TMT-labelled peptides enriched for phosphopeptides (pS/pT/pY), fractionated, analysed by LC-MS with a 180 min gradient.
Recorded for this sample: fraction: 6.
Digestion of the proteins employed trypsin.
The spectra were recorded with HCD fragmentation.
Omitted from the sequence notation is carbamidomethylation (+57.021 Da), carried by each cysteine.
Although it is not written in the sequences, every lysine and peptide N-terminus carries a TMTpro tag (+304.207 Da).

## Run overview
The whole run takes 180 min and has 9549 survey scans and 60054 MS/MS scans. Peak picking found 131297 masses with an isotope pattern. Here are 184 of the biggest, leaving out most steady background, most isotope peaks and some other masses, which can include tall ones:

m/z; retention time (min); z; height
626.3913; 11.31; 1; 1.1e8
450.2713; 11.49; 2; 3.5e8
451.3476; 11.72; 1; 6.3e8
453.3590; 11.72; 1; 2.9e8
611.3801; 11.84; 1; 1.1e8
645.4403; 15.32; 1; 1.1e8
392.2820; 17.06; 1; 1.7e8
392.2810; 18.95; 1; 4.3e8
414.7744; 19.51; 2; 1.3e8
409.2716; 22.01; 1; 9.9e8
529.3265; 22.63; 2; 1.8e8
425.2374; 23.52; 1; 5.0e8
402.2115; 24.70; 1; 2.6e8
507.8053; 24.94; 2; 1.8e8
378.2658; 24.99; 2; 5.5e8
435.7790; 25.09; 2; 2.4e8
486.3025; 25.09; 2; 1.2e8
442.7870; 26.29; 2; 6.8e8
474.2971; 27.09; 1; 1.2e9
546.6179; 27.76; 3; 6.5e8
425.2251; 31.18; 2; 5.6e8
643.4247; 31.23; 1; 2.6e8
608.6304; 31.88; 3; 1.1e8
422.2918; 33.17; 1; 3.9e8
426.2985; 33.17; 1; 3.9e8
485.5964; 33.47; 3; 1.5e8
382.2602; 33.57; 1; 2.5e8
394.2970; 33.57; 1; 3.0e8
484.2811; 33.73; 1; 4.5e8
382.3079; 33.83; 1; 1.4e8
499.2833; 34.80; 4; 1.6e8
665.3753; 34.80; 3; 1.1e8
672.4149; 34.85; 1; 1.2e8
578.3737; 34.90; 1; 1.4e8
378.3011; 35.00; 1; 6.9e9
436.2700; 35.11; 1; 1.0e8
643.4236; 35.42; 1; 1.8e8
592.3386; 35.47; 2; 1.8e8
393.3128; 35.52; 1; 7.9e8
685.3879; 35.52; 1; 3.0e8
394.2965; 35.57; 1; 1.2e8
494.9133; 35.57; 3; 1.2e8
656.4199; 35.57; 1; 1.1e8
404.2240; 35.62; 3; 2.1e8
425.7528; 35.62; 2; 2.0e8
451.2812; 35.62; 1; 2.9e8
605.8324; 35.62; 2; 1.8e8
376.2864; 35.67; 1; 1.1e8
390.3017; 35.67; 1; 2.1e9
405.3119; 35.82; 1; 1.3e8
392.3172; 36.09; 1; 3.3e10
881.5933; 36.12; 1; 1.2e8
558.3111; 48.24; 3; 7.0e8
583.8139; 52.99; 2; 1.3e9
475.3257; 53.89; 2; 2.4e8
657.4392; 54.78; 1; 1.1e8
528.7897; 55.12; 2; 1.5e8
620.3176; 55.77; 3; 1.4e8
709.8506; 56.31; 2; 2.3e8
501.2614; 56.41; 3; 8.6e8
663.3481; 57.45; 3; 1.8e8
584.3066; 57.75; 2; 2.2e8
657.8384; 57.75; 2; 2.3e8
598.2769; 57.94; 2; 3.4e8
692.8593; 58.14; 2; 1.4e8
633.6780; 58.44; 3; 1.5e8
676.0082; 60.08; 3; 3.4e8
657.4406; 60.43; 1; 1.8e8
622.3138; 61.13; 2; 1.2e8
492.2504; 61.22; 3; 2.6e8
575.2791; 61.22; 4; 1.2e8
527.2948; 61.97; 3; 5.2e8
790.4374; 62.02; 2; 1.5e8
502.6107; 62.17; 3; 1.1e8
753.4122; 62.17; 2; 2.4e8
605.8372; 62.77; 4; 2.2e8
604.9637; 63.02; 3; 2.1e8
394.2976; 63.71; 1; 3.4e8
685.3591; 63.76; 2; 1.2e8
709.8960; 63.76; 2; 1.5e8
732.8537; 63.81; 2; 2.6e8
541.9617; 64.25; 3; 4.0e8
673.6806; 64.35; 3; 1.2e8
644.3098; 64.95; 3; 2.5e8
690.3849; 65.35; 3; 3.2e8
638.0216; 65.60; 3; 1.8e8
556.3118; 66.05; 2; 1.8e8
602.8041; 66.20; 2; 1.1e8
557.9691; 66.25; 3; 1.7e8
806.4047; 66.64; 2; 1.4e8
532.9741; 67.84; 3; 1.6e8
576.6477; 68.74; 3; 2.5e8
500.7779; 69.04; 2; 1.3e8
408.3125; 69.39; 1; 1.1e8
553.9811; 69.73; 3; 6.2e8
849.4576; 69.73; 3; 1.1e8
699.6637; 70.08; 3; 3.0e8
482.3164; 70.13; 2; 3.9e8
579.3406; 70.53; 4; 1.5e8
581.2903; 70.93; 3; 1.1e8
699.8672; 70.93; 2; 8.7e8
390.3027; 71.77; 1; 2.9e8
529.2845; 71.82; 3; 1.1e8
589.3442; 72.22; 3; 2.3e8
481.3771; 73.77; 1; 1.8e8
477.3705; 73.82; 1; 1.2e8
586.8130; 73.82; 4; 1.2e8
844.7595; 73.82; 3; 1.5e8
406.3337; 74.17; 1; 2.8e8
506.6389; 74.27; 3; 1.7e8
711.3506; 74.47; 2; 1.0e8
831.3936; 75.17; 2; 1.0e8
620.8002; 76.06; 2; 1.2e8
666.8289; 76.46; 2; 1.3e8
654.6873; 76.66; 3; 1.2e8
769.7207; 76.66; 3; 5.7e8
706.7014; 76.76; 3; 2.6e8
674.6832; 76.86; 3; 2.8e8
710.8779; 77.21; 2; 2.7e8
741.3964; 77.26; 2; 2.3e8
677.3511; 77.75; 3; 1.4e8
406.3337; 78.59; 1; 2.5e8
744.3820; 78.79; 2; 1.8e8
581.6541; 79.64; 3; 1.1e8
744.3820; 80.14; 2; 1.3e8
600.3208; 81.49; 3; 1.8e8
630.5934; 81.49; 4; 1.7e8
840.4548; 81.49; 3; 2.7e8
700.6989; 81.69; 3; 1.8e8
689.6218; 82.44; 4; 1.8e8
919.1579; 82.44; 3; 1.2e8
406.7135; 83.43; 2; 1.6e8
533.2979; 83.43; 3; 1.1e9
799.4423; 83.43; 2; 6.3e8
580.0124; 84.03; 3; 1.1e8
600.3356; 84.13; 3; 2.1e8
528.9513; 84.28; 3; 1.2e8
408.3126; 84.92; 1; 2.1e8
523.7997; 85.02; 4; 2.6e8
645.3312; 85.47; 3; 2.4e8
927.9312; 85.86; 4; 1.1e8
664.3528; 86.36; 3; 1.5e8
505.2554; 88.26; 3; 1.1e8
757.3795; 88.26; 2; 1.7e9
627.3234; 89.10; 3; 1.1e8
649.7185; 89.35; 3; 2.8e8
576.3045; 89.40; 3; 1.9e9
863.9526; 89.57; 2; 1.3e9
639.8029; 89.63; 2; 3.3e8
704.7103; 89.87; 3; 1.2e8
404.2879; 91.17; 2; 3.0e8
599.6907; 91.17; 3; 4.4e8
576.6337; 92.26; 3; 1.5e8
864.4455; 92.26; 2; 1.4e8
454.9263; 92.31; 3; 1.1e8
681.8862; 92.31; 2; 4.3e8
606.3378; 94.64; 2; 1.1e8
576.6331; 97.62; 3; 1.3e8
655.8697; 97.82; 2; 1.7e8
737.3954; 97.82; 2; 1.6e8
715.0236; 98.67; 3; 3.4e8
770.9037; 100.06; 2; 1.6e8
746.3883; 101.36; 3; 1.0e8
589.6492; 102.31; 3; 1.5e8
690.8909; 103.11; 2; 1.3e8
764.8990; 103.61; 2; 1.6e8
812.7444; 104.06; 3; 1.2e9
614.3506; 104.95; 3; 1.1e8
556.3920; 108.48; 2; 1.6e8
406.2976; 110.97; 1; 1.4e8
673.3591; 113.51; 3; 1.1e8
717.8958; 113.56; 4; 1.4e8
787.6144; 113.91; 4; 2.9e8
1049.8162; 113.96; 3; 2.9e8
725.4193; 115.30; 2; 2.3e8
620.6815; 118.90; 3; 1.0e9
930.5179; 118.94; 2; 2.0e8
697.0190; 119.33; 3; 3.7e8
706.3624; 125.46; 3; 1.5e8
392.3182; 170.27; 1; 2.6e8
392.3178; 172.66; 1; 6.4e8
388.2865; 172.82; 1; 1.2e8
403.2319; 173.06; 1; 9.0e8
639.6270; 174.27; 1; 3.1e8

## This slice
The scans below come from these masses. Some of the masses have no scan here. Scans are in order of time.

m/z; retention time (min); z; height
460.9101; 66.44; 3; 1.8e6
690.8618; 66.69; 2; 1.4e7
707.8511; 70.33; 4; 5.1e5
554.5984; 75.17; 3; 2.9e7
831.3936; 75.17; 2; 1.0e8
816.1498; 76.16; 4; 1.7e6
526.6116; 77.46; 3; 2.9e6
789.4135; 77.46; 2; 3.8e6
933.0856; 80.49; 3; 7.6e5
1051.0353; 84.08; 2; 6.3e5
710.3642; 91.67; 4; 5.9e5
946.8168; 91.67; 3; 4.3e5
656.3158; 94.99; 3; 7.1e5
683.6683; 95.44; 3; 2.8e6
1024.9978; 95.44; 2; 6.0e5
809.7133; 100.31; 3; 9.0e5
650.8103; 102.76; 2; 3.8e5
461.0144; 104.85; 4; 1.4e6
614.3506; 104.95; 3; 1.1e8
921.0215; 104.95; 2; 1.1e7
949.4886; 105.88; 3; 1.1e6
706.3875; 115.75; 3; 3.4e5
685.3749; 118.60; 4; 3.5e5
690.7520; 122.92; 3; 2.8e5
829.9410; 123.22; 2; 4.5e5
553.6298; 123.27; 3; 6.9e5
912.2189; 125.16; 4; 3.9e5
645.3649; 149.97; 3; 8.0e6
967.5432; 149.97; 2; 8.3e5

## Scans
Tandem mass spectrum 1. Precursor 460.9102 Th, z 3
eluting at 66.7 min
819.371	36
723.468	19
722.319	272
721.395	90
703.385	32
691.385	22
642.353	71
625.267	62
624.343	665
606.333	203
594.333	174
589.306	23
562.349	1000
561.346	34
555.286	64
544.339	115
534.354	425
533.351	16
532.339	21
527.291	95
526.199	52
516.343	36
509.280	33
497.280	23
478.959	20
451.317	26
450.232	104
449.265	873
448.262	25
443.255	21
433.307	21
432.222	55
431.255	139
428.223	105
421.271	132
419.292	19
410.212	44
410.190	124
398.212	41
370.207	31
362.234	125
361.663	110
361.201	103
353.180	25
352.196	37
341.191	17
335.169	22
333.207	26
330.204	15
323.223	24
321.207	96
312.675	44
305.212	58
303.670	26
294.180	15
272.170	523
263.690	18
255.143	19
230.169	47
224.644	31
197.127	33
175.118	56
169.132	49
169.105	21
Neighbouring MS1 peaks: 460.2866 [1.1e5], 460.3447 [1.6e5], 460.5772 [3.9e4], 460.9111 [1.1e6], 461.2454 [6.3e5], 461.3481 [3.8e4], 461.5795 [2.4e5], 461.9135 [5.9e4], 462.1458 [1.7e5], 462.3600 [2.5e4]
First choice: GSLPPVSS(+79.97)PR
ID confidence: 0.90
Runners-up: GSLPPVS(+79.97)SPR (0.05)
Annotated peaks (first sequence): 175.118 -> y1; 272.170 -> y2; 526.199 -> y4; 625.267 -> y5; 722.319 -> y6; 361.663 -> y6^2; 819.371 -> y7; 410.190 -> y7^2; 362.234 -> b1; 449.265 -> b2; 562.349 -> b3; 255.143 -> y2-17; 341.191 -> y3-98; 428.223 -> y4-98; 527.291 -> y5-98; 624.343 -> y6-98; 312.675 -> y6-98^2; 721.395 -> y7-98; 361.201 -> y7-98^2; 431.255 -> b2-18; 544.339 -> b3-18; 421.271 -> a2; 534.354 -> a3; 169.132 -> int(PV-28); 197.127 -> int(PV); 294.180 -> int(PPV); 305.212 -> intact tag

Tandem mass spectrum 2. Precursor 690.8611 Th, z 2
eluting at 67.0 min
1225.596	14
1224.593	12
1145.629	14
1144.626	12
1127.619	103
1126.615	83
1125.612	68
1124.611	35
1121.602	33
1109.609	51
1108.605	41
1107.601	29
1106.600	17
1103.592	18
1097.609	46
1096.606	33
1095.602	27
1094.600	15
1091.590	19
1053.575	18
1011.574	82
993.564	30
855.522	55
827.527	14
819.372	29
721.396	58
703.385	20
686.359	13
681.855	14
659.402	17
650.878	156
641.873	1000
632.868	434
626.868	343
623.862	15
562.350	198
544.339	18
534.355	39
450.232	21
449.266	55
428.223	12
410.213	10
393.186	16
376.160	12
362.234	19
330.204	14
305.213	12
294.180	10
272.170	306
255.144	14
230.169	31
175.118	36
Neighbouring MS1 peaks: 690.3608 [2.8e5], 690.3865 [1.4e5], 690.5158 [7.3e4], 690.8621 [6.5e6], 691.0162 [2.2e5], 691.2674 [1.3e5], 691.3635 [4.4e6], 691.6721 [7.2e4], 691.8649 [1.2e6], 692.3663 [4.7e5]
The same neutral mass as scan 1, in a different charge state and at about the same time. Shared peaks include that scan's b1, b2, b3, y1, y2 and y7.
First choice: GSLPPVSS(+79.97)PR
ID confidence: 0.90
Runners-up: GSLPPVS(+79.97)SPR (0.05)
Annotated peaks (first sequence): 175.118 -> y1; 272.170 -> y2; 819.372 -> y7; 362.234 -> b1; 449.266 -> b2; 562.350 -> b3; 659.402 -> b4; 855.522 -> b6; 255.144 -> y2-17; 428.223 -> y4-98; 721.396 -> y7-98; 544.339 -> b3-18; 1011.574 -> b8-98; 534.355 -> a3; 827.527 -> a6; 641.873 -> p-98^2; 681.855 -> p-18^2; 294.180 -> int(PPV); 305.213 -> intact tag

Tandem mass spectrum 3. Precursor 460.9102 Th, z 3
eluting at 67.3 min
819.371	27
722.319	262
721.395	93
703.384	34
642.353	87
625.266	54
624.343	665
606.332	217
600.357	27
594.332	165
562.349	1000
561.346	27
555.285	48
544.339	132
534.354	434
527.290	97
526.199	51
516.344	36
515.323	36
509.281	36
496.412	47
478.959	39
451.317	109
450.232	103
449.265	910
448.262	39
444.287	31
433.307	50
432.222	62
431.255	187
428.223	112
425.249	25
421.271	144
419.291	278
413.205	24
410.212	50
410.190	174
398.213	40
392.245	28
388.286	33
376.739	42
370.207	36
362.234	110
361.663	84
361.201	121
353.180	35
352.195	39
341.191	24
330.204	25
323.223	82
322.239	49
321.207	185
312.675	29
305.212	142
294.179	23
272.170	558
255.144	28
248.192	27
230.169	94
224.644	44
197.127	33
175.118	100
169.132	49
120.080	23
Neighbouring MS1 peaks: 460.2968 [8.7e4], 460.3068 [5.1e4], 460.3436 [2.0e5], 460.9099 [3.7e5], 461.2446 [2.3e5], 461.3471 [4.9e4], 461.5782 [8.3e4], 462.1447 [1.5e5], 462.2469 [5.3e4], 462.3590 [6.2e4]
The same precursor as scan 1. Shared peaks include that scan's y1, y2, y4, y5, y6, y6^2, y7 and y7^2.
First choice: GSLPPVSS(+79.97)PR
ID confidence: 0.95
Annotated peaks: 175.118 -> y1; 272.170 -> y2; 526.199 -> y4; 625.266 -> y5; 722.319 -> y6; 361.663 -> y6^2; 819.371 -> y7; 410.190 -> y7^2; 362.234 -> b1; 449.265 -> b2; 562.349 -> b3; 255.144 -> y2-17; 341.191 -> y3-98; 428.223 -> y4-98; 527.290 -> y5-98; 624.343 -> y6-98; 312.675 -> y6-98^2; 721.395 -> y7-98; 361.201 -> y7-98^2; 431.255 -> b2-18; 544.339 -> b3-18; 421.271 -> a2; 534.354 -> a3; 169.132 -> int(PV-28); 197.127 -> int(PV); 294.179 -> int(PPV); 305.212 -> intact tag

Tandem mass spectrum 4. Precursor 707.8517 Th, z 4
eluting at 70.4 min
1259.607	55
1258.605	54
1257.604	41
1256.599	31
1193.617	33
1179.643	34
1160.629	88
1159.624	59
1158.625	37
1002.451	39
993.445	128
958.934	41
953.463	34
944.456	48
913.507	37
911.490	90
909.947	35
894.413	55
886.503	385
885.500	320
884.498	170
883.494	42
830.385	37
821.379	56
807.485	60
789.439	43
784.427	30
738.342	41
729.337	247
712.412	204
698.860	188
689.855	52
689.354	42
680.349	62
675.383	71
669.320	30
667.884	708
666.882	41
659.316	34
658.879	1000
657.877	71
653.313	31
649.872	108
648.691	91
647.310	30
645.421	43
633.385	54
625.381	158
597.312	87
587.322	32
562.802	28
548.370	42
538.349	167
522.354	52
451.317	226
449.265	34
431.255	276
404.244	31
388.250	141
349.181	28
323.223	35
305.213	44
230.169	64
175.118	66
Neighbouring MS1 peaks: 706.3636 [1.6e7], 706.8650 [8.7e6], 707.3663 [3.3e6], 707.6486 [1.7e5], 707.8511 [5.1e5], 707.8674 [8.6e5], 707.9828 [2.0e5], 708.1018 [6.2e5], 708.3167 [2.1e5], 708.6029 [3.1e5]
First choice: YNTEGRVS(+79.97)PSPSQESLSSSK
ID confidence: 0.95
Annotated peaks: 451.317 -> y1; 538.349 -> y2; 625.381 -> y3; 712.412 -> y4; 562.802 -> b7^2; 738.342 -> b10^2; 830.385 -> b12^2; 894.413 -> b13^2; 958.934 -> b14^2; 1002.451 -> b15^2; 807.485 -> y5-18; 404.244 -> y5-18^2; 1193.617 -> b8-98; 597.312 -> b8-98^2; 689.354 -> b10-98^2; 729.337 -> b10-18^2; 821.379 -> b12-18^2; 909.947 -> b14-98^2; 953.463 -> b15-98^2; 993.445 -> b15-18^2; 305.213 -> intact tag; 689.855 -> b10-98^2 M+1

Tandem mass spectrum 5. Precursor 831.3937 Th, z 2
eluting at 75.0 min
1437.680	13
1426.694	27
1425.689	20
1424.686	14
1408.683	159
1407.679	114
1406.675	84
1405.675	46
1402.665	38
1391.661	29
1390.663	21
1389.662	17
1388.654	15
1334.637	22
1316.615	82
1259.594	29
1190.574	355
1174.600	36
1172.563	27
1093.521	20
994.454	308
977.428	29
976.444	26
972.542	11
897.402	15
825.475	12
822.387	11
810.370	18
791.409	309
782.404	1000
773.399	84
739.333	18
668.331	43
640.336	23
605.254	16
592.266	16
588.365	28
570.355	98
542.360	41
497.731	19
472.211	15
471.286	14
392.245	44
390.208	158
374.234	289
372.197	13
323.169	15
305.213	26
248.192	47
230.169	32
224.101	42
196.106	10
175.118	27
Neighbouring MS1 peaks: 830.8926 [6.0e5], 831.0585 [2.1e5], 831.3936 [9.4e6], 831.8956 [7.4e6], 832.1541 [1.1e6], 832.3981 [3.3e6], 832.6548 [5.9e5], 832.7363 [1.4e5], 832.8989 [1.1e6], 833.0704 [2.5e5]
First choice: S(+79.97)PVPSAFSDQSR
ID confidence: 0.99
Annotated peaks: 175.118 -> y1; 390.208 -> y3; 592.266 -> y5; 739.333 -> y6; 810.370 -> y7; 897.402 -> y8; 994.454 -> y9; 497.731 -> y9^2; 1093.521 -> y10; 1190.574 -> y11; 472.211 -> b1; 668.331 -> b3; 372.197 -> y3-18; 976.444 -> y9-18; 977.428 -> y9-17; 1172.563 -> y11-18; 471.286 -> b2-98; 570.355 -> b3-98; 825.475 -> b6-98; 972.542 -> b7-98; 1174.600 -> b9-98; 640.336 -> a3; 782.404 -> p-98^2; 822.387 -> p-18^2; 605.254 -> int(PSAFSD); 305.213 -> intact tag

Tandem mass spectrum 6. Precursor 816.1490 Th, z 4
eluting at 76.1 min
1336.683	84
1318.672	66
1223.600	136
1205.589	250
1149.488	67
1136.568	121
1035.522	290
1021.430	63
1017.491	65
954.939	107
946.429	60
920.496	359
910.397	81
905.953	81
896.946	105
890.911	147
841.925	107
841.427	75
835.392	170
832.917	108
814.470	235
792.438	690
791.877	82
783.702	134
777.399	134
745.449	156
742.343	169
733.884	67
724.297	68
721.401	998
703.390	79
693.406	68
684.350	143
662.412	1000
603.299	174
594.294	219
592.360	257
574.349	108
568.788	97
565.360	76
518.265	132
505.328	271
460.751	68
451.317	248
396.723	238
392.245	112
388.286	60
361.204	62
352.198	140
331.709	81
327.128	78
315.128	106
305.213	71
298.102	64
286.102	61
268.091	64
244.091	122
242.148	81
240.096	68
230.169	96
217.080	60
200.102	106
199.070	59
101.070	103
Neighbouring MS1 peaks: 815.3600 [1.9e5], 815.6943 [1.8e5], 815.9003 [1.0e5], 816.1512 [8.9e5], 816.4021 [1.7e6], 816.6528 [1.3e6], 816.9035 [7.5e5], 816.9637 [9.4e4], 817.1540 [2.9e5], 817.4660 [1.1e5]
First choice: SLSEAQDTSLQQSVSQNHSST(+79.97)PNK
ID confidence: 0.85
Runners-up: SLSEAQDTSLQQSVSQNHS(+79.97)STPNK (0.05); SLSEAQDTSLQQSVSQNHSS(+79.97)TPNK (0.05)
Annotated peaks (first sequence): 451.317 -> y1; 565.360 -> y2; 662.412 -> y3; 331.709 -> y3^2; 1017.491 -> y6; 742.343 -> y10^2; 791.877 -> y11^2; 835.392 -> y12^2; 392.245 -> b1; 505.328 -> b2; 592.360 -> b3; 721.401 -> b4; 792.438 -> b5; 920.496 -> b6; 1035.522 -> b7; 1136.568 -> b8; 1223.600 -> b9; 1336.683 -> b10; 745.449 -> y4-98; 890.911 -> y13-17^2; 954.939 -> y14-17^2; 574.349 -> b3-18; 703.390 -> b4-18; 1205.589 -> b9-18; 1318.672 -> b10-18; 693.406 -> a4; 199.070 -> int(SE-18); 200.102 -> int(AQ); 217.080 -> int(SE); 242.148 -> int(LQ); 244.091 -> int(QD); 315.128 -> int(AQD); 101.070 -> immonium Q; 305.213 -> intact tag

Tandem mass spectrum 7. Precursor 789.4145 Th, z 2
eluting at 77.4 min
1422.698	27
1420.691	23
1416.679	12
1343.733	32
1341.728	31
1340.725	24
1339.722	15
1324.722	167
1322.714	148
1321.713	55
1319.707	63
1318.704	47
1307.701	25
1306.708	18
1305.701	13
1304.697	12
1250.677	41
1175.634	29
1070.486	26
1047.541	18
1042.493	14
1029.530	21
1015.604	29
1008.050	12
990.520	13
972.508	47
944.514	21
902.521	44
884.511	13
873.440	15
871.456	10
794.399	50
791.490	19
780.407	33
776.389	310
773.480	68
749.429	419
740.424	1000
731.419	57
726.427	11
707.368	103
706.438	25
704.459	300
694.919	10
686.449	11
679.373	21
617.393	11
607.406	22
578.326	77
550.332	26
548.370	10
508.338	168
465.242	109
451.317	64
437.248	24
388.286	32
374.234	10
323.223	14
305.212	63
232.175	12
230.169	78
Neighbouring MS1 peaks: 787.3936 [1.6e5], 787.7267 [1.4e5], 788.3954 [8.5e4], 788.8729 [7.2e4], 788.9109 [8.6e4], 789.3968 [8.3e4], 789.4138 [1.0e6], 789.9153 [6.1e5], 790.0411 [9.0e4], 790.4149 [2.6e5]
First choice: CLES(+79.97)PVGK
ID confidence: 0.99
Annotated peaks: 451.317 -> y1; 508.338 -> y2; 607.406 -> y3; 704.459 -> y4; 871.456 -> y5; 465.242 -> b1; 578.326 -> b2; 707.368 -> b3; 1070.486 -> b6; 686.449 -> y4-18; 773.480 -> y5-98; 902.521 -> y6-98; 1015.604 -> y7-98; 776.389 -> b4-98; 873.440 -> b5-98; 972.508 -> b6-98; 1029.530 -> b7-98; 437.248 -> a1; 550.332 -> a2; 679.373 -> a3; 1042.493 -> a6; 740.424 -> p-98^2; 780.407 -> p-18^2; 305.212 -> intact tag

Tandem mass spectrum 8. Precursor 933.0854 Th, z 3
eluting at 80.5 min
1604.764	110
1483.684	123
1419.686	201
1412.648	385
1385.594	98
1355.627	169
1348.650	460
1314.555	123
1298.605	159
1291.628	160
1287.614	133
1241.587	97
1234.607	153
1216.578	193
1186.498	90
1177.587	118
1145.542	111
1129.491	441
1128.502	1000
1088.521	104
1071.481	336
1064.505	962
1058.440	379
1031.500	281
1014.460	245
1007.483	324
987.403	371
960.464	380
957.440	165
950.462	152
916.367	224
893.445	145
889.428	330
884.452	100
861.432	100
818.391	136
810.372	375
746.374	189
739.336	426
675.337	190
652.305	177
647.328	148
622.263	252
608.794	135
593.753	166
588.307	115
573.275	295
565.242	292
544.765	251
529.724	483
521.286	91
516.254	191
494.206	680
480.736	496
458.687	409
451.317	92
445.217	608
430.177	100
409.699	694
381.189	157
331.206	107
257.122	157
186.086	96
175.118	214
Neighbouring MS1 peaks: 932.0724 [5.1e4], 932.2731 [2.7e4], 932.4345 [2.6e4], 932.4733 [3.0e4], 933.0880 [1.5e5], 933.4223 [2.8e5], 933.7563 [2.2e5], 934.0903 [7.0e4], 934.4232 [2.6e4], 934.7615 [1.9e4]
First choice: SEGS(+79.97)GGGAAAGGAAGGGLGGGFASSSM(+15.99)GVR
ID confidence: 0.55
Runners-up: S(+79.97)EGSGGGAAAGGAAGGGLGGGFASSSM(+15.99)GVR (0.40)
Annotated peaks (first sequence): 175.118 -> y1; 331.206 -> y3; 652.305 -> y6; 739.336 -> y7; 810.372 -> y8; 957.440 -> y9; 1014.460 -> y10; 1071.481 -> y11; 1128.502 -> y12; 1241.587 -> y13; 1298.605 -> y14; 1355.627 -> y15; 1412.648 -> y16; 1483.684 -> y17; 521.286 -> b2; 916.367 -> b7; 987.403 -> b8; 1058.440 -> b9; 1186.498 -> b11; 1314.555 -> b13; 1385.594 -> b14; 588.307 -> y6-64; 675.337 -> y7-64; 746.374 -> y8-64; 893.445 -> y9-64; 950.462 -> y10-64; 1007.483 -> y11-64; 1064.505 -> y12-64; 1177.587 -> y13-64; 1234.607 -> y14-64; 1291.628 -> y15-64; 1348.650 -> y16-64; 1419.686 -> y17-64; 1604.764 -> y20-64; 647.328 -> b4-98; 818.391 -> b7-98; 889.428 -> b8-98; 960.464 -> b9-98; 1031.500 -> b10-98; 1088.521 -> b11-98; 1145.542 -> b12-98; 1216.578 -> b13-98; 1287.614 -> b14-98; 186.086 -> int(GGA); 257.122 -> int(GGAA)

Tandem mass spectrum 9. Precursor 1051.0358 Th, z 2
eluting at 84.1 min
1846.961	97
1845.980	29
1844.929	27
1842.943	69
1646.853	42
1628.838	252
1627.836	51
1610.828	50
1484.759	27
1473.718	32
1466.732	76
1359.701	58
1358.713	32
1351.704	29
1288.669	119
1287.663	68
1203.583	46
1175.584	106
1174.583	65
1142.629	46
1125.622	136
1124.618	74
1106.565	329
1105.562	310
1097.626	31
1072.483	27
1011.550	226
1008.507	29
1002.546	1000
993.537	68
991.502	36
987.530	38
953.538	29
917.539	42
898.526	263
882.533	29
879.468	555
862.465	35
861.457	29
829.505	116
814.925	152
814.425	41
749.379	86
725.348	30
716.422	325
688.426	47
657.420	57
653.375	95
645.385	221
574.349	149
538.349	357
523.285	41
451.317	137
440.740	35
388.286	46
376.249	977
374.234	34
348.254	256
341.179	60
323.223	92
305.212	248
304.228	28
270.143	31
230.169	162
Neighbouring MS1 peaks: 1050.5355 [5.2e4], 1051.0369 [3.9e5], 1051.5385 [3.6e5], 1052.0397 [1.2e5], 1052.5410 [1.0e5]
First choice: APTAALSPEPQ(+0.98)DS(+79.97)K
ID confidence: 0.55
Annotated peaks: 451.317 -> y1; 376.249 -> b1; 574.349 -> b3; 645.385 -> b4; 716.422 -> b5; 829.505 -> b6; 1142.629 -> b9; 861.457 -> y5-98; 1174.583 -> y8-98; 1287.663 -> y9-98; 1358.713 -> y10-98; 1627.836 -> y13-98; 814.425 -> y13-98^2; 898.526 -> b7-18; 1124.618 -> b9-18; 1351.704 -> b11-17; 1466.732 -> b12-17; 348.254 -> a1; 688.426 -> a5; 270.143 -> int(PTA); 341.179 -> int(PTAA); 305.212 -> intact tag

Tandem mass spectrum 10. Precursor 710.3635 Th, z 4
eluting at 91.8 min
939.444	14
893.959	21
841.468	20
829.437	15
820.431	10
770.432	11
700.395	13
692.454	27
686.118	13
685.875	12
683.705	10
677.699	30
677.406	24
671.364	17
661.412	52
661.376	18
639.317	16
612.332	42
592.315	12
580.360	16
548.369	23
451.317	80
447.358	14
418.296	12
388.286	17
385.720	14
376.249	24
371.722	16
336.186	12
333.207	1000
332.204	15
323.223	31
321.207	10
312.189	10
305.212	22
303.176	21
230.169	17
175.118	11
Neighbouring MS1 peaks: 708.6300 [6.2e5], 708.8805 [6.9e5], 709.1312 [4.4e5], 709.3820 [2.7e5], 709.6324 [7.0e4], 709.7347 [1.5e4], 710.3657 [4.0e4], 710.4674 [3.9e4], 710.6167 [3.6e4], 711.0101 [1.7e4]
First choice: APS(+79.97)EVAIEEEKEEEEK
ID confidence: 0.85
Annotated peaks: 451.317 -> y1; 580.360 -> y2; 700.395 -> y6^2; 829.437 -> y8^2; 893.959 -> y9^2; 376.249 -> b1; 939.444 -> b6; 820.431 -> y4-18; 671.364 -> b4-98; 770.432 -> b5-98; 841.468 -> b6-98; 685.875 -> p-98^4; 305.212 -> intact tag

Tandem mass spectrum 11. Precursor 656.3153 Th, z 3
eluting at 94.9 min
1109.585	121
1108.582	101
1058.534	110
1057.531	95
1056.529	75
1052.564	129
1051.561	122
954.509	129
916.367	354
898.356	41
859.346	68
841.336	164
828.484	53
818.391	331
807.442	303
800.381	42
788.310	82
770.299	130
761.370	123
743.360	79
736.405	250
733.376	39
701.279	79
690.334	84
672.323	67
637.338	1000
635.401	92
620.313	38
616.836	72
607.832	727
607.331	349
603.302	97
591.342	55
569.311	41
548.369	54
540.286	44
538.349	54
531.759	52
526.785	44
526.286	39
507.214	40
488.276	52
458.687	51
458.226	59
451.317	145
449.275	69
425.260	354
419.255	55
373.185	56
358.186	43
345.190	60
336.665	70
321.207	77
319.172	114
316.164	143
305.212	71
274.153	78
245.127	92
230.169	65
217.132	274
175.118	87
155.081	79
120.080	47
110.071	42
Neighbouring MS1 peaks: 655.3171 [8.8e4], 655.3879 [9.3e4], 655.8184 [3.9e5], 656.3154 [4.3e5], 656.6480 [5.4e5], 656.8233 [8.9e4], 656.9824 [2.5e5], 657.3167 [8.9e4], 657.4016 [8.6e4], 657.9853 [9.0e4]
First choice: NS(+79.97)DSAGPFAVPDHLR
ID confidence: 0.98
Annotated peaks: 175.118 -> y1; 425.260 -> y3; 540.286 -> y4; 637.338 -> y5; 319.172 -> y5^2; 736.405 -> y6; 807.442 -> y7; 954.509 -> y8; 1051.561 -> y9; 526.286 -> y9^2; 1108.582 -> y10; 419.255 -> b1; 701.279 -> b3; 788.310 -> b4; 859.346 -> b5; 916.367 -> b6; 620.313 -> y5-17; 488.276 -> b2-98; 603.302 -> b3-98; 690.334 -> b4-98; 770.299 -> b4-18; 761.370 -> b5-98; 841.336 -> b5-18; 818.391 -> b6-98; 898.356 -> b6-18; 155.081 -> int(GP); 217.132 -> int(PF-28); 245.127 -> int(PF); 316.164 -> int(PFA); 373.185 -> int(AGPF); 110.071 -> immonium H; 120.080 -> immonium F; 305.212 -> intact tag; 526.785 -> y9^2 M+1; 1052.564 -> y9 M+1; 1109.585 -> y10 M+1

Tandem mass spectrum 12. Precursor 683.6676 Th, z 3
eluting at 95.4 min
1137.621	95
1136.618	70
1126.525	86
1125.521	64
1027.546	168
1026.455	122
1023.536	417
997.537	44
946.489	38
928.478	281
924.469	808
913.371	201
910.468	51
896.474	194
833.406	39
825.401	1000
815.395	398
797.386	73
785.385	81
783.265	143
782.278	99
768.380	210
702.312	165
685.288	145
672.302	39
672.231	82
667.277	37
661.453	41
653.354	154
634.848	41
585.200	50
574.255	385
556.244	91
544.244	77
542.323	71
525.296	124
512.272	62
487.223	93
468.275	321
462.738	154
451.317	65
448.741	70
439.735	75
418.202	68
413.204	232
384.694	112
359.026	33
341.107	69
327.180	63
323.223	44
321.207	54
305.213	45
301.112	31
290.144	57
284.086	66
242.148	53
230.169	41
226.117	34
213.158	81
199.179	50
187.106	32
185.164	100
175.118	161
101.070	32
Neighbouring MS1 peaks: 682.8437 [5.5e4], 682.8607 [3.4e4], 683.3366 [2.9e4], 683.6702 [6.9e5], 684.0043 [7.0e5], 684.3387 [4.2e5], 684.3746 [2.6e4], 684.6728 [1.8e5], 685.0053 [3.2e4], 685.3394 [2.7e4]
First choice: YGQDGVVILQSS(+79.97)QDR
ID confidence: 0.98
Annotated peaks: 175.118 -> y1; 290.144 -> y2; 418.202 -> y3; 585.200 -> y4; 672.231 -> y5; 913.371 -> y7; 1026.455 -> y8; 1125.521 -> y9; 468.275 -> b1; 525.296 -> b2; 653.354 -> b3; 768.380 -> b4; 825.401 -> b5; 924.469 -> b6; 1023.536 -> b7; 1136.618 -> b8; 487.223 -> y4-98; 574.255 -> y5-98; 702.312 -> y6-98; 782.278 -> y6-18; 783.265 -> y6-17; 815.395 -> y7-98; 928.478 -> y8-98; 1027.546 -> y9-98; 896.474 -> a6; 185.164 -> int(VI-28); 213.158 -> int(VI); 242.148 -> int(LQ); 301.112 -> int(GQD); 101.070 -> immonium Q; 305.213 -> intact tag; 1126.525 -> y9 M+1; 1137.621 -> b8 M+1

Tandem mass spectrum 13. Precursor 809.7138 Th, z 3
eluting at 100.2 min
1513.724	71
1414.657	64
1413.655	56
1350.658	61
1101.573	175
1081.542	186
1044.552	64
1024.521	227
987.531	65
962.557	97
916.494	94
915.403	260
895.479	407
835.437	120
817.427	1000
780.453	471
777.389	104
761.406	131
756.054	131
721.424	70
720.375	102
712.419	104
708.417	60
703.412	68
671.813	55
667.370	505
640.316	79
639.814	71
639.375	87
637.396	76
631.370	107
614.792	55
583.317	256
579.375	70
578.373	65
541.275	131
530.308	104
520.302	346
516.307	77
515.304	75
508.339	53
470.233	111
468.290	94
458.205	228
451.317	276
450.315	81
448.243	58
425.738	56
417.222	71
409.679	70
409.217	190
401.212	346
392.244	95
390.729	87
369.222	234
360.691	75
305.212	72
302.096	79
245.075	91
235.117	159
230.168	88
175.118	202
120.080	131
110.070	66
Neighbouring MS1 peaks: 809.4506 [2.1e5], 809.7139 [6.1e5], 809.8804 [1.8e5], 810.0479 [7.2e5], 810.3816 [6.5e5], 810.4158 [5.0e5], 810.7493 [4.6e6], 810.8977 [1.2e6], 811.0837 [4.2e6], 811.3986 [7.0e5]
First choice: SQFLDEGM(+15.99)GGAVPHLS(+79.97)PER
ID confidence: 0.99
Annotated peaks: 175.118 -> y1; 401.212 -> y3; 409.679 -> y6^2; 915.403 -> y7; 458.205 -> y7^2; 392.244 -> b1; 520.302 -> b2; 667.370 -> b3; 780.453 -> b4; 895.479 -> b5; 1024.521 -> b6; 1081.542 -> b7; 1413.655 -> b11; 470.233 -> y4-98; 583.317 -> y5-98; 720.375 -> y6-98; 360.691 -> y6-98^2; 817.427 -> y7-98; 409.217 -> y7-98^2; 916.494 -> y8-98; 987.531 -> y9-98; 1044.552 -> y10-98; 1101.573 -> y11-98; 639.375 -> a3; 235.117 -> int(PH); 245.075 -> int(DE); 302.096 -> int(DEG); 110.070 -> immonium H; 120.080 -> immonium F; 305.212 -> intact tag; 1414.657 -> b11 M+1

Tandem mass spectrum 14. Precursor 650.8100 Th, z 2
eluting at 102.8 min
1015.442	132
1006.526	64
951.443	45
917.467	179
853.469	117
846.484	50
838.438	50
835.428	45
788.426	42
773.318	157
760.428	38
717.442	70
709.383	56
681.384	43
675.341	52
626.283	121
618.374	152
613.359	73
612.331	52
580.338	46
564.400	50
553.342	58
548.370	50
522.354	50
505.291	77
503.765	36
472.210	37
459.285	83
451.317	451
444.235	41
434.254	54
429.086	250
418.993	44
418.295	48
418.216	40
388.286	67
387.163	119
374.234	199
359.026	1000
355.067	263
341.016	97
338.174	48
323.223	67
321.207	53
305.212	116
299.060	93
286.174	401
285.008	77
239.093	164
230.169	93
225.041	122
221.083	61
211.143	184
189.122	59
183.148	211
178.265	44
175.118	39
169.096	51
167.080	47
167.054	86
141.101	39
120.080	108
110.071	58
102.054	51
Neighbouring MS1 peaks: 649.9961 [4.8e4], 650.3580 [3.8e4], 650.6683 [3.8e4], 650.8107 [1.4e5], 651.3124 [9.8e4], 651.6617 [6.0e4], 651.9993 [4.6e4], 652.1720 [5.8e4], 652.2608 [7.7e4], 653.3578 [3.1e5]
First choice: S(+79.97)PGM(+15.99)LEPLG
ID confidence: 0.99
Annotated peaks: 189.122 -> y2; 286.174 -> y3; 472.210 -> b1; 626.283 -> b3; 773.318 -> b4; 1015.442 -> b6; 788.426 -> b5-98; 917.467 -> b6-98; 951.443 -> b6-64; 102.054 -> immonium E; 305.212 -> intact tag

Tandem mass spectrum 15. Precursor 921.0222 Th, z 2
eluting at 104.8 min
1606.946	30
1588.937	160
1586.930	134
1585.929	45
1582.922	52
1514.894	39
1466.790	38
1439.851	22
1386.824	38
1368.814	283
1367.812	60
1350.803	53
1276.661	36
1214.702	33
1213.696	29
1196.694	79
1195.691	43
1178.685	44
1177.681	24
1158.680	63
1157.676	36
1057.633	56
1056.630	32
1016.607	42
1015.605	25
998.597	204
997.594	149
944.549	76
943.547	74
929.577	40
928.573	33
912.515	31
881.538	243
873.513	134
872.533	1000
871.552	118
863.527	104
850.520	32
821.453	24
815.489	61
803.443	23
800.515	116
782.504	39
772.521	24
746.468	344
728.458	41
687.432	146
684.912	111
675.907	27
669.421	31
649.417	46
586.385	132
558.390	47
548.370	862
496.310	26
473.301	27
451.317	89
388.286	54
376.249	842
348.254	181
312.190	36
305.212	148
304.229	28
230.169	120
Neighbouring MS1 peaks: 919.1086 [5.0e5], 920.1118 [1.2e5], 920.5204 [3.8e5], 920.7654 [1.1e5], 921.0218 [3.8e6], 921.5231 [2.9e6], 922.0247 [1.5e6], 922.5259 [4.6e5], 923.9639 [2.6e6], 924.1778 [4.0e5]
First choice: APLTLAGS(+79.97)PTPK
ID confidence: 0.99
Annotated peaks: 451.317 -> y1; 548.370 -> y2; 649.417 -> y3; 746.468 -> y4; 376.249 -> b1; 473.301 -> b2; 586.385 -> b3; 687.432 -> b4; 800.515 -> b5; 871.552 -> b6; 928.573 -> b7; 728.458 -> y4-18; 815.489 -> y5-98; 943.547 -> y7-98; 1056.630 -> y8-98; 1157.676 -> y9-98; 1367.812 -> y11-98; 669.421 -> b4-18; 782.504 -> b5-18; 997.594 -> b8-98; 1195.691 -> b10-98; 348.254 -> a1; 558.390 -> a3; 772.521 -> a5; 312.190 -> int(PLT); 496.310 -> int(PLTLA); 305.212 -> intact tag; 944.549 -> y7-98 M+1

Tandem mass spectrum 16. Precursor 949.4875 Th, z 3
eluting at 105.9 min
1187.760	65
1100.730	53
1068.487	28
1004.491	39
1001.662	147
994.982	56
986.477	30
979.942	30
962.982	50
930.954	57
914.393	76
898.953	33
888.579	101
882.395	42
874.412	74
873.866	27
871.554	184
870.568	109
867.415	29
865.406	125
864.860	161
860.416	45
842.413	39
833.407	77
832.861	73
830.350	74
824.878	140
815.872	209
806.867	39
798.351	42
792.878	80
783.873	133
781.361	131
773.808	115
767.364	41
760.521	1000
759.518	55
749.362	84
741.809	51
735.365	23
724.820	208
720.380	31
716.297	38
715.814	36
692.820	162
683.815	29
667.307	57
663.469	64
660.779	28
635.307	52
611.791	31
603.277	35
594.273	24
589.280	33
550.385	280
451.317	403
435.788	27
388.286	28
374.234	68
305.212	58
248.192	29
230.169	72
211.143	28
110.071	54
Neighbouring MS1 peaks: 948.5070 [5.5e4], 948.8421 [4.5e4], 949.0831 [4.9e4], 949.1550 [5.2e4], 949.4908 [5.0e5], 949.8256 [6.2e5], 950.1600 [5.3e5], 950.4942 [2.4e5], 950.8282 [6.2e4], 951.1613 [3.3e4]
First choice: S(+79.97)TSSAM(+15.99)GGSHQDLSVIQPIVK
ID confidence: 0.80
Runners-up: STS(+79.97)SAM(+15.99)GGSHQDLSVIQPIVK (0.05); STSS(+79.97)AM(+15.99)GGSHQDLSVIQPIVK (0.05)
Annotated peaks (first sequence): 451.317 -> y1; 550.385 -> y2; 663.469 -> y3; 760.521 -> y4; 888.579 -> y5; 1001.662 -> y6; 1100.730 -> y7; 1187.760 -> y8; 716.297 -> b11^2; 773.808 -> b12^2; 830.350 -> b13^2; 873.866 -> b14^2; 979.942 -> b16^2; 871.554 -> y5-17; 720.380 -> b5-98; 867.415 -> b6-98; 1068.487 -> b9-98; 603.277 -> b10-98^2; 667.307 -> b11-98^2; 724.820 -> b12-98^2; 781.361 -> b13-98^2; 824.878 -> b14-98^2; 864.860 -> b14-18^2; 874.412 -> b15-98^2; 914.393 -> b15-18^2; 930.954 -> b16-98^2; 994.982 -> b17-98^2; 211.143 -> int(PI); 110.071 -> immonium H; 305.212 -> intact tag

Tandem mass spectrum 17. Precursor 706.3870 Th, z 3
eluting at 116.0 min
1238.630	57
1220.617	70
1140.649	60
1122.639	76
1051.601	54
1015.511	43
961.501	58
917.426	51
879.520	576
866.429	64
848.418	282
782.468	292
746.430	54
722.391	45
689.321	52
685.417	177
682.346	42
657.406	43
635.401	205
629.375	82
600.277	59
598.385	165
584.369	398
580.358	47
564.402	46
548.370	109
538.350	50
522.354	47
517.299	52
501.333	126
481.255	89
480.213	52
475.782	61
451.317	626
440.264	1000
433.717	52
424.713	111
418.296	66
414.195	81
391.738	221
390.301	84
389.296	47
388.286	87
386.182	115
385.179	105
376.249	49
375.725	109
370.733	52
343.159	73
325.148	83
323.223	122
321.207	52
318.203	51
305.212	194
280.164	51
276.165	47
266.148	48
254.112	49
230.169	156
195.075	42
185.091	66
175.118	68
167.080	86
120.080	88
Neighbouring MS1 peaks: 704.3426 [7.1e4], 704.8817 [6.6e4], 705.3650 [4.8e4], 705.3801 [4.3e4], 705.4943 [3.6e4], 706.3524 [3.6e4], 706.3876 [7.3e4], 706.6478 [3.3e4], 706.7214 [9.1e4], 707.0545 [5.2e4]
First choice: PVT(+79.97)PSLSTAPPSFK
ID confidence: 0.99
Annotated peaks: 451.317 -> y1; 598.385 -> y2; 685.417 -> y3; 782.468 -> y4; 391.738 -> y4^2; 879.520 -> y5; 440.264 -> y5^2; 475.782 -> y6^2; 1051.601 -> y7; 501.333 -> b2; 682.346 -> b3; 866.429 -> b5; 1238.630 -> b9; 517.299 -> y7-18^2; 584.369 -> b3-98; 848.418 -> b5-18; 961.501 -> b6-18; 1140.649 -> b9-98; 1220.617 -> b9-18; 167.080 -> int(PS-18); 185.091 -> int(PS); 266.148 -> int(APP); 120.080 -> immonium F; 305.212 -> intact tag

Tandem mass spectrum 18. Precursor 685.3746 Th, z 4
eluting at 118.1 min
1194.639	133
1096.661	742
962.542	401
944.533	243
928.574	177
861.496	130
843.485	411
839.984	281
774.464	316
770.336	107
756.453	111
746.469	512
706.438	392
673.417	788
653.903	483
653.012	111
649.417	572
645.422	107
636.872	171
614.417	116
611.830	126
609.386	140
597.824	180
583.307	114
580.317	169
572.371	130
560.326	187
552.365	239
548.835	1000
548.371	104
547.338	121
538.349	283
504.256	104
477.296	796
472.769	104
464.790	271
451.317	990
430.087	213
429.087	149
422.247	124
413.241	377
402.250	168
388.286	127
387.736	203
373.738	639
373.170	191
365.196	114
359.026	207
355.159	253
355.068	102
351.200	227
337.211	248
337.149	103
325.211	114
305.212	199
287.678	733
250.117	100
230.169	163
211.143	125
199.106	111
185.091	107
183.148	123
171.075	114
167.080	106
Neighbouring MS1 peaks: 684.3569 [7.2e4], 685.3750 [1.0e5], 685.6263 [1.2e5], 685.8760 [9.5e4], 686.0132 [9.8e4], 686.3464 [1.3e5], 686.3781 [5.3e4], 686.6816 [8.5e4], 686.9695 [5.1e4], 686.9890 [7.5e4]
First choice: TAPVTSTPSSTPIPALS(+79.97)PPTK
ID confidence: 0.95
Annotated peaks: 451.317 -> y1; 552.365 -> y2; 649.417 -> y3; 325.211 -> y3^2; 746.469 -> y4; 373.738 -> y4^2; 1194.639 -> y8; 597.824 -> y8^2; 477.296 -> b2; 673.417 -> b4; 774.464 -> b5; 861.496 -> b6; 962.542 -> b7; 928.574 -> y6-98; 464.790 -> y6-98^2; 1096.661 -> y8-98; 548.835 -> y8-98^2; 653.903 -> y10-98^2; 839.984 -> y14-98^2; 756.453 -> b5-18; 843.485 -> b6-18; 944.533 -> b7-18; 645.422 -> a4; 167.080 -> int(PS-18); 183.148 -> int(PI-28); 185.091 -> int(PS); 199.106 -> int(TP); 211.143 -> int(PI); 373.170 -> int(STPS); 583.307 -> int(PVTSTP); 305.212 -> intact tag

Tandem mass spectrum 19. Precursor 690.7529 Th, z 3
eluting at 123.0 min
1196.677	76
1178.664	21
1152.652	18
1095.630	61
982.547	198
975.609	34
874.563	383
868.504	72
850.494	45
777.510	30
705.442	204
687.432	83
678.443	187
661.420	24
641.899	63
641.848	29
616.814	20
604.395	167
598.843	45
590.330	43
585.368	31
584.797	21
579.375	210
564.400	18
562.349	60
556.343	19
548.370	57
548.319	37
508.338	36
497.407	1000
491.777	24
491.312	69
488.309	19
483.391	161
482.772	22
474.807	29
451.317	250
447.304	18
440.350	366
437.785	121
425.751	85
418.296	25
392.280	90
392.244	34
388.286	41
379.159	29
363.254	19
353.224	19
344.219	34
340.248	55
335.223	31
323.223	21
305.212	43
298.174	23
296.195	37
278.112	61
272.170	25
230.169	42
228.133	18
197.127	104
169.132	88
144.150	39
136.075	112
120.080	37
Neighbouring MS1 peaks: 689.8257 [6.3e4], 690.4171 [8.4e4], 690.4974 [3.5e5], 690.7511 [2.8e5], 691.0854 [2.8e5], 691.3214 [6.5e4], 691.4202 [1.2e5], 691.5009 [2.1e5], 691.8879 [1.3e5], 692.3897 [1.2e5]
First choice: SVLTYNLTPVVQK
ID confidence: 0.99
Annotated peaks: 451.317 -> y1; 579.375 -> y2; 678.443 -> y3; 777.510 -> y4; 874.563 -> y5; 437.785 -> y5^2; 975.609 -> y6; 488.309 -> y6^2; 392.244 -> b1; 491.312 -> b2; 604.395 -> b3; 705.442 -> b4; 868.504 -> b5; 982.547 -> b6; 1095.630 -> b7; 1196.677 -> b8; 562.349 -> y2-17; 661.420 -> y3-17; 687.432 -> b4-18; 850.494 -> b5-18; 1178.664 -> b8-18; 169.132 -> int(PV-28); 197.127 -> int(PV); 228.133 -> int(NL); 278.112 -> int(YN); 296.195 -> int(PVV); 298.174 -> int(TPV); 379.159 -> int(TYN); 136.075 -> immonium Y; 305.212 -> intact tag

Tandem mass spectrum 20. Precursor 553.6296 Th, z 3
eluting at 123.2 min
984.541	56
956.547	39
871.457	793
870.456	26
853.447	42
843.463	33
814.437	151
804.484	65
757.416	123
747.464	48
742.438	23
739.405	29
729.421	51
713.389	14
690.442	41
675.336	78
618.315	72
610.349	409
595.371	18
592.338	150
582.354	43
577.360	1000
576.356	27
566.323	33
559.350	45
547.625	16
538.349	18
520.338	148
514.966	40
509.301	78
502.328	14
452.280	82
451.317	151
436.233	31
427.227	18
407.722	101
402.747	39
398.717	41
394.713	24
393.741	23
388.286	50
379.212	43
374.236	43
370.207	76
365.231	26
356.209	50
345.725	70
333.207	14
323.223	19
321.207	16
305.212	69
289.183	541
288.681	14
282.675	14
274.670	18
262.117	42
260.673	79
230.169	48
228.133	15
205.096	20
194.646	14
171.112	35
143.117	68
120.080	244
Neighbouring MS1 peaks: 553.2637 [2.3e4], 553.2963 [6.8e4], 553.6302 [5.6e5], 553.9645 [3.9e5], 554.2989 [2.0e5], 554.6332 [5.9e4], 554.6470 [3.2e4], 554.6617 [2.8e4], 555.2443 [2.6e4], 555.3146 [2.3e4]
First choice: FGTFGGLGS(+79.97)K
ID confidence: 0.99
Annotated peaks: 451.317 -> y1; 618.315 -> y2; 675.336 -> y3; 394.713 -> y4^2; 452.280 -> b1; 509.301 -> b2; 610.349 -> b3; 757.416 -> b4; 814.437 -> b5; 871.457 -> b6; 984.541 -> b7; 520.338 -> y2-98; 260.673 -> y2-98^2; 577.360 -> y3-98; 289.183 -> y3-98^2; 690.442 -> y4-98; 345.725 -> y4-98^2; 747.464 -> y5-98; 374.236 -> y5-98^2; 804.484 -> y6-98; 402.747 -> y6-98^2; 592.338 -> b3-18; 739.405 -> b4-18; 853.447 -> b6-18; 582.354 -> a3; 729.421 -> a4; 843.463 -> a6; 956.547 -> a7; 547.625 -> p-18^3; 143.117 -> int(GL-28); 171.112 -> int(GL); 205.096 -> int(FG); 228.133 -> int(GGL); 262.117 -> int(FGG); 120.080 -> immonium F; 305.212 -> intact tag

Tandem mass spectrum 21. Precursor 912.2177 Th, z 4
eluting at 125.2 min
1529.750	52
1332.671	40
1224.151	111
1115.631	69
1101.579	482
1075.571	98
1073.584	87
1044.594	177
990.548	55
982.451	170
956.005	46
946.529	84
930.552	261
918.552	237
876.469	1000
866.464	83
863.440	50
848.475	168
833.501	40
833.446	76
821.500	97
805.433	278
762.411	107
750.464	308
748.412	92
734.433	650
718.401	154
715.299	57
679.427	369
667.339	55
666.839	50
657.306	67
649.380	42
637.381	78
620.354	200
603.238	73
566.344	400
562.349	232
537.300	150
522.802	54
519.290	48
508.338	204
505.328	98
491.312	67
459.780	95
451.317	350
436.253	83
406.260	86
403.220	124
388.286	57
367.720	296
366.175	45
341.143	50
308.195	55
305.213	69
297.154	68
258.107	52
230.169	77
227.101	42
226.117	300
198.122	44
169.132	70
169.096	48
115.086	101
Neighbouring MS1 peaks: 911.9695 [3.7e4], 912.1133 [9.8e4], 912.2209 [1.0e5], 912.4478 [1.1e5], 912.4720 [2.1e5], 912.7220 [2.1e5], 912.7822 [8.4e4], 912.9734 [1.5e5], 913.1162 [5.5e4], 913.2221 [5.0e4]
First choice: TVDQGAPQPPLGATPQALEQEAGS(+79.97)PAALDK
ID confidence: 0.98
Annotated peaks: 451.317 -> y1; 566.344 -> y2; 679.427 -> y3; 750.464 -> y4; 821.500 -> y5; 918.552 -> y6; 459.780 -> y6^2; 406.260 -> b1; 505.328 -> b2; 620.354 -> b3; 748.412 -> b4; 805.433 -> b5; 876.469 -> b6; 1101.579 -> b8; 1044.594 -> y8-98; 522.802 -> y8-98^2; 1115.631 -> y9-98; 956.005 -> y16-98^2; 1224.151 -> y22-98^2; 848.475 -> a6; 1073.584 -> a8; 169.096 -> int(AP); 198.122 -> int(PQ-28); 226.117 -> int(PQ); 258.107 -> int(EQ); 297.154 -> int(APQ); 308.195 -> int(PPL); 436.253 -> int(QPPL); 537.300 -> int(PPLGAT); 667.339 -> int(PQALEQ); 305.213 -> intact tag

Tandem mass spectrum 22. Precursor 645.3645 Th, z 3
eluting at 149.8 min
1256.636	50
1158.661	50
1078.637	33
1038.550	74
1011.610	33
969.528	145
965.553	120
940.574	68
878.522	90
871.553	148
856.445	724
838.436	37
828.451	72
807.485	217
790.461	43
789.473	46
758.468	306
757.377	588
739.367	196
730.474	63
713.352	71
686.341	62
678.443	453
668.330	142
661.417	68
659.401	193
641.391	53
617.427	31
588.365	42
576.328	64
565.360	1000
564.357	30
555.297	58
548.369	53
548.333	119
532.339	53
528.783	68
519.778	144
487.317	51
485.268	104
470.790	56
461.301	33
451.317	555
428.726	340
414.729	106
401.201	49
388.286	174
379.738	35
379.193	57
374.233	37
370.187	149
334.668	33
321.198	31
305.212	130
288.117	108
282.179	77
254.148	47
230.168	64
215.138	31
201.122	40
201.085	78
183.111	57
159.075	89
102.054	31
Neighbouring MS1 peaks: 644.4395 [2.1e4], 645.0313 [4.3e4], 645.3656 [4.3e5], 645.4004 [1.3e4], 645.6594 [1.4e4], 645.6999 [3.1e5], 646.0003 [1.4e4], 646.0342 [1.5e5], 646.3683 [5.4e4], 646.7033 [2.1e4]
First choice: S(+79.97)LTAVLSAELNK
ID confidence: 0.98
Annotated peaks: 451.317 -> y1; 565.360 -> y2; 678.443 -> y3; 807.485 -> y4; 878.522 -> y5; 965.553 -> y6; 1078.637 -> y7; 686.341 -> b3; 757.377 -> b4; 856.445 -> b5; 969.528 -> b6; 1256.636 -> b9; 548.333 -> y2-17; 661.417 -> y3-17; 789.473 -> y4-18; 790.461 -> y4-17; 487.317 -> b2-98; 588.365 -> b3-98; 668.330 -> b3-18; 659.401 -> b4-98; 739.367 -> b4-18; 758.468 -> b5-98; 838.436 -> b5-18; 871.553 -> b6-98; 1038.550 -> b7-18; 1158.661 -> b9-98; 828.451 -> a5; 159.075 -> int(SA); 183.111 -> int(LS-18); 201.085 -> int(AE); 201.122 -> int(LS); 215.138 -> int(LT); 288.117 -> int(SAE); 401.201 -> int(LSAE); 102.054 -> immonium E; 305.212 -> intact tag

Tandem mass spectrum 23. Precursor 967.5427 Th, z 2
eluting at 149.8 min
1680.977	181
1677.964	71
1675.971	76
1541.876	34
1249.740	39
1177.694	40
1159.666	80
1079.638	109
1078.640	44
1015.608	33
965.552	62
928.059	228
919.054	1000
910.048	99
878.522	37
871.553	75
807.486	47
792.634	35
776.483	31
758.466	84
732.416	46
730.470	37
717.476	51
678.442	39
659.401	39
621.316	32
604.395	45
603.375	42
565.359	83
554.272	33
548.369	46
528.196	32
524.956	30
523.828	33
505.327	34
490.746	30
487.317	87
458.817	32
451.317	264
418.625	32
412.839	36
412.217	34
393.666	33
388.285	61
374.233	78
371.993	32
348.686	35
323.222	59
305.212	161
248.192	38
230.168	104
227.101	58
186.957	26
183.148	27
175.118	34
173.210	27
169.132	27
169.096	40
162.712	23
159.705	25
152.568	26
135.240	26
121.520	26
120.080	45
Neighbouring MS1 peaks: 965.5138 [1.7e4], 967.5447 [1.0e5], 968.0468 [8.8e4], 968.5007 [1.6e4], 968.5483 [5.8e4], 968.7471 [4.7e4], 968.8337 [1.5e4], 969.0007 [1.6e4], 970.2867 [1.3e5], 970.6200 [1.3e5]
The same neutral mass as scan 22, at another charge and at about the same time. Recurring here: scan 22's y1, y2, y3, y4, y5, y6 and y7.
First choice: S(+79.97)LTAVLSAELNK
ID confidence: 0.60
Runners-up: SLT(+79.97)AVLSAELNK (0.35)
Annotated peaks (first sequence): 451.317 -> y1; 565.359 -> y2; 678.442 -> y3; 807.486 -> y4; 878.522 -> y5; 965.552 -> y6; 1078.640 -> y7; 1177.694 -> y8; 487.317 -> b2-98; 659.401 -> b4-98; 758.466 -> b5-98; 871.553 -> b6-98; 305.212 -> intact tag

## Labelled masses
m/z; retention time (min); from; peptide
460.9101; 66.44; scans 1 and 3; GSLPPVSS(+79.97)PR
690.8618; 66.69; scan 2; GSLPPVSS(+79.97)PR (site uncertain)
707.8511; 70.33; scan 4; YNTEGRVS(+79.97)PSPSQESLSSSK
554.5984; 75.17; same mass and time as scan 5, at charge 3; S(+79.97)PVPSAFSDQSR
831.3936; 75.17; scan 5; S(+79.97)PVPSAFSDQSR
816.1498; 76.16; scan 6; SLSEAQDTSLQQSVSQNHSST(+79.97)PNK (site uncertain)
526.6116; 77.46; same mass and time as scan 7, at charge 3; CLES(+79.97)PVGK
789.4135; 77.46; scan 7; CLES(+79.97)PVGK
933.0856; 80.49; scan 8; SEGS(+79.97)GGGAAAGGAAGGGLGGGFASSSM(+15.99)GVR (site uncertain)
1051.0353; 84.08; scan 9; APTAALSPEPQ(+0.98)DS(+79.97)K (uncertain)
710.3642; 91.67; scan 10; APS(+79.97)EVAIEEEKEEEEK
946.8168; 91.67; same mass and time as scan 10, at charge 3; APS(+79.97)EVAIEEEKEEEEK
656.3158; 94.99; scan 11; NS(+79.97)DSAGPFAVPDHLR
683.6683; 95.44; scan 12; YGQDGVVILQSS(+79.97)QDR
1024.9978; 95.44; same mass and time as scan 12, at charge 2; YGQDGVVILQSS(+79.97)QDR
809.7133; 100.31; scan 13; SQFLDEGM(+15.99)GGAVPHLS(+79.97)PER
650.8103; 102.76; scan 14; S(+79.97)PGM(+15.99)LEPLG
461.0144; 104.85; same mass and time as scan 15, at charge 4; APLTLAGS(+79.97)PTPK
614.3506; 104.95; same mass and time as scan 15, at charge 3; APLTLAGS(+79.97)PTPK
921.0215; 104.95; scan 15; APLTLAGS(+79.97)PTPK
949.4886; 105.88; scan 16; S(+79.97)TSSAM(+15.99)GGSHQDLSVIQPIVK (site uncertain)
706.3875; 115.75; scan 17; PVT(+79.97)PSLSTAPPSFK
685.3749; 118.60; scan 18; TAPVTSTPSSTPIPALS(+79.97)PPTK
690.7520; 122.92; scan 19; SVLTYNLTPVVQK
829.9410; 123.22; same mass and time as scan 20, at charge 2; FGTFGGLGS(+79.97)K
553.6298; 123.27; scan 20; FGTFGGLGS(+79.97)K
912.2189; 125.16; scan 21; TVDQGAPQPPLGATPQALEQEAGS(+79.97)PAALDK
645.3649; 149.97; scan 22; S(+79.97)LTAVLSAELNK
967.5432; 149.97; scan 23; S(+79.97)LTAVLSAELNK (site uncertain)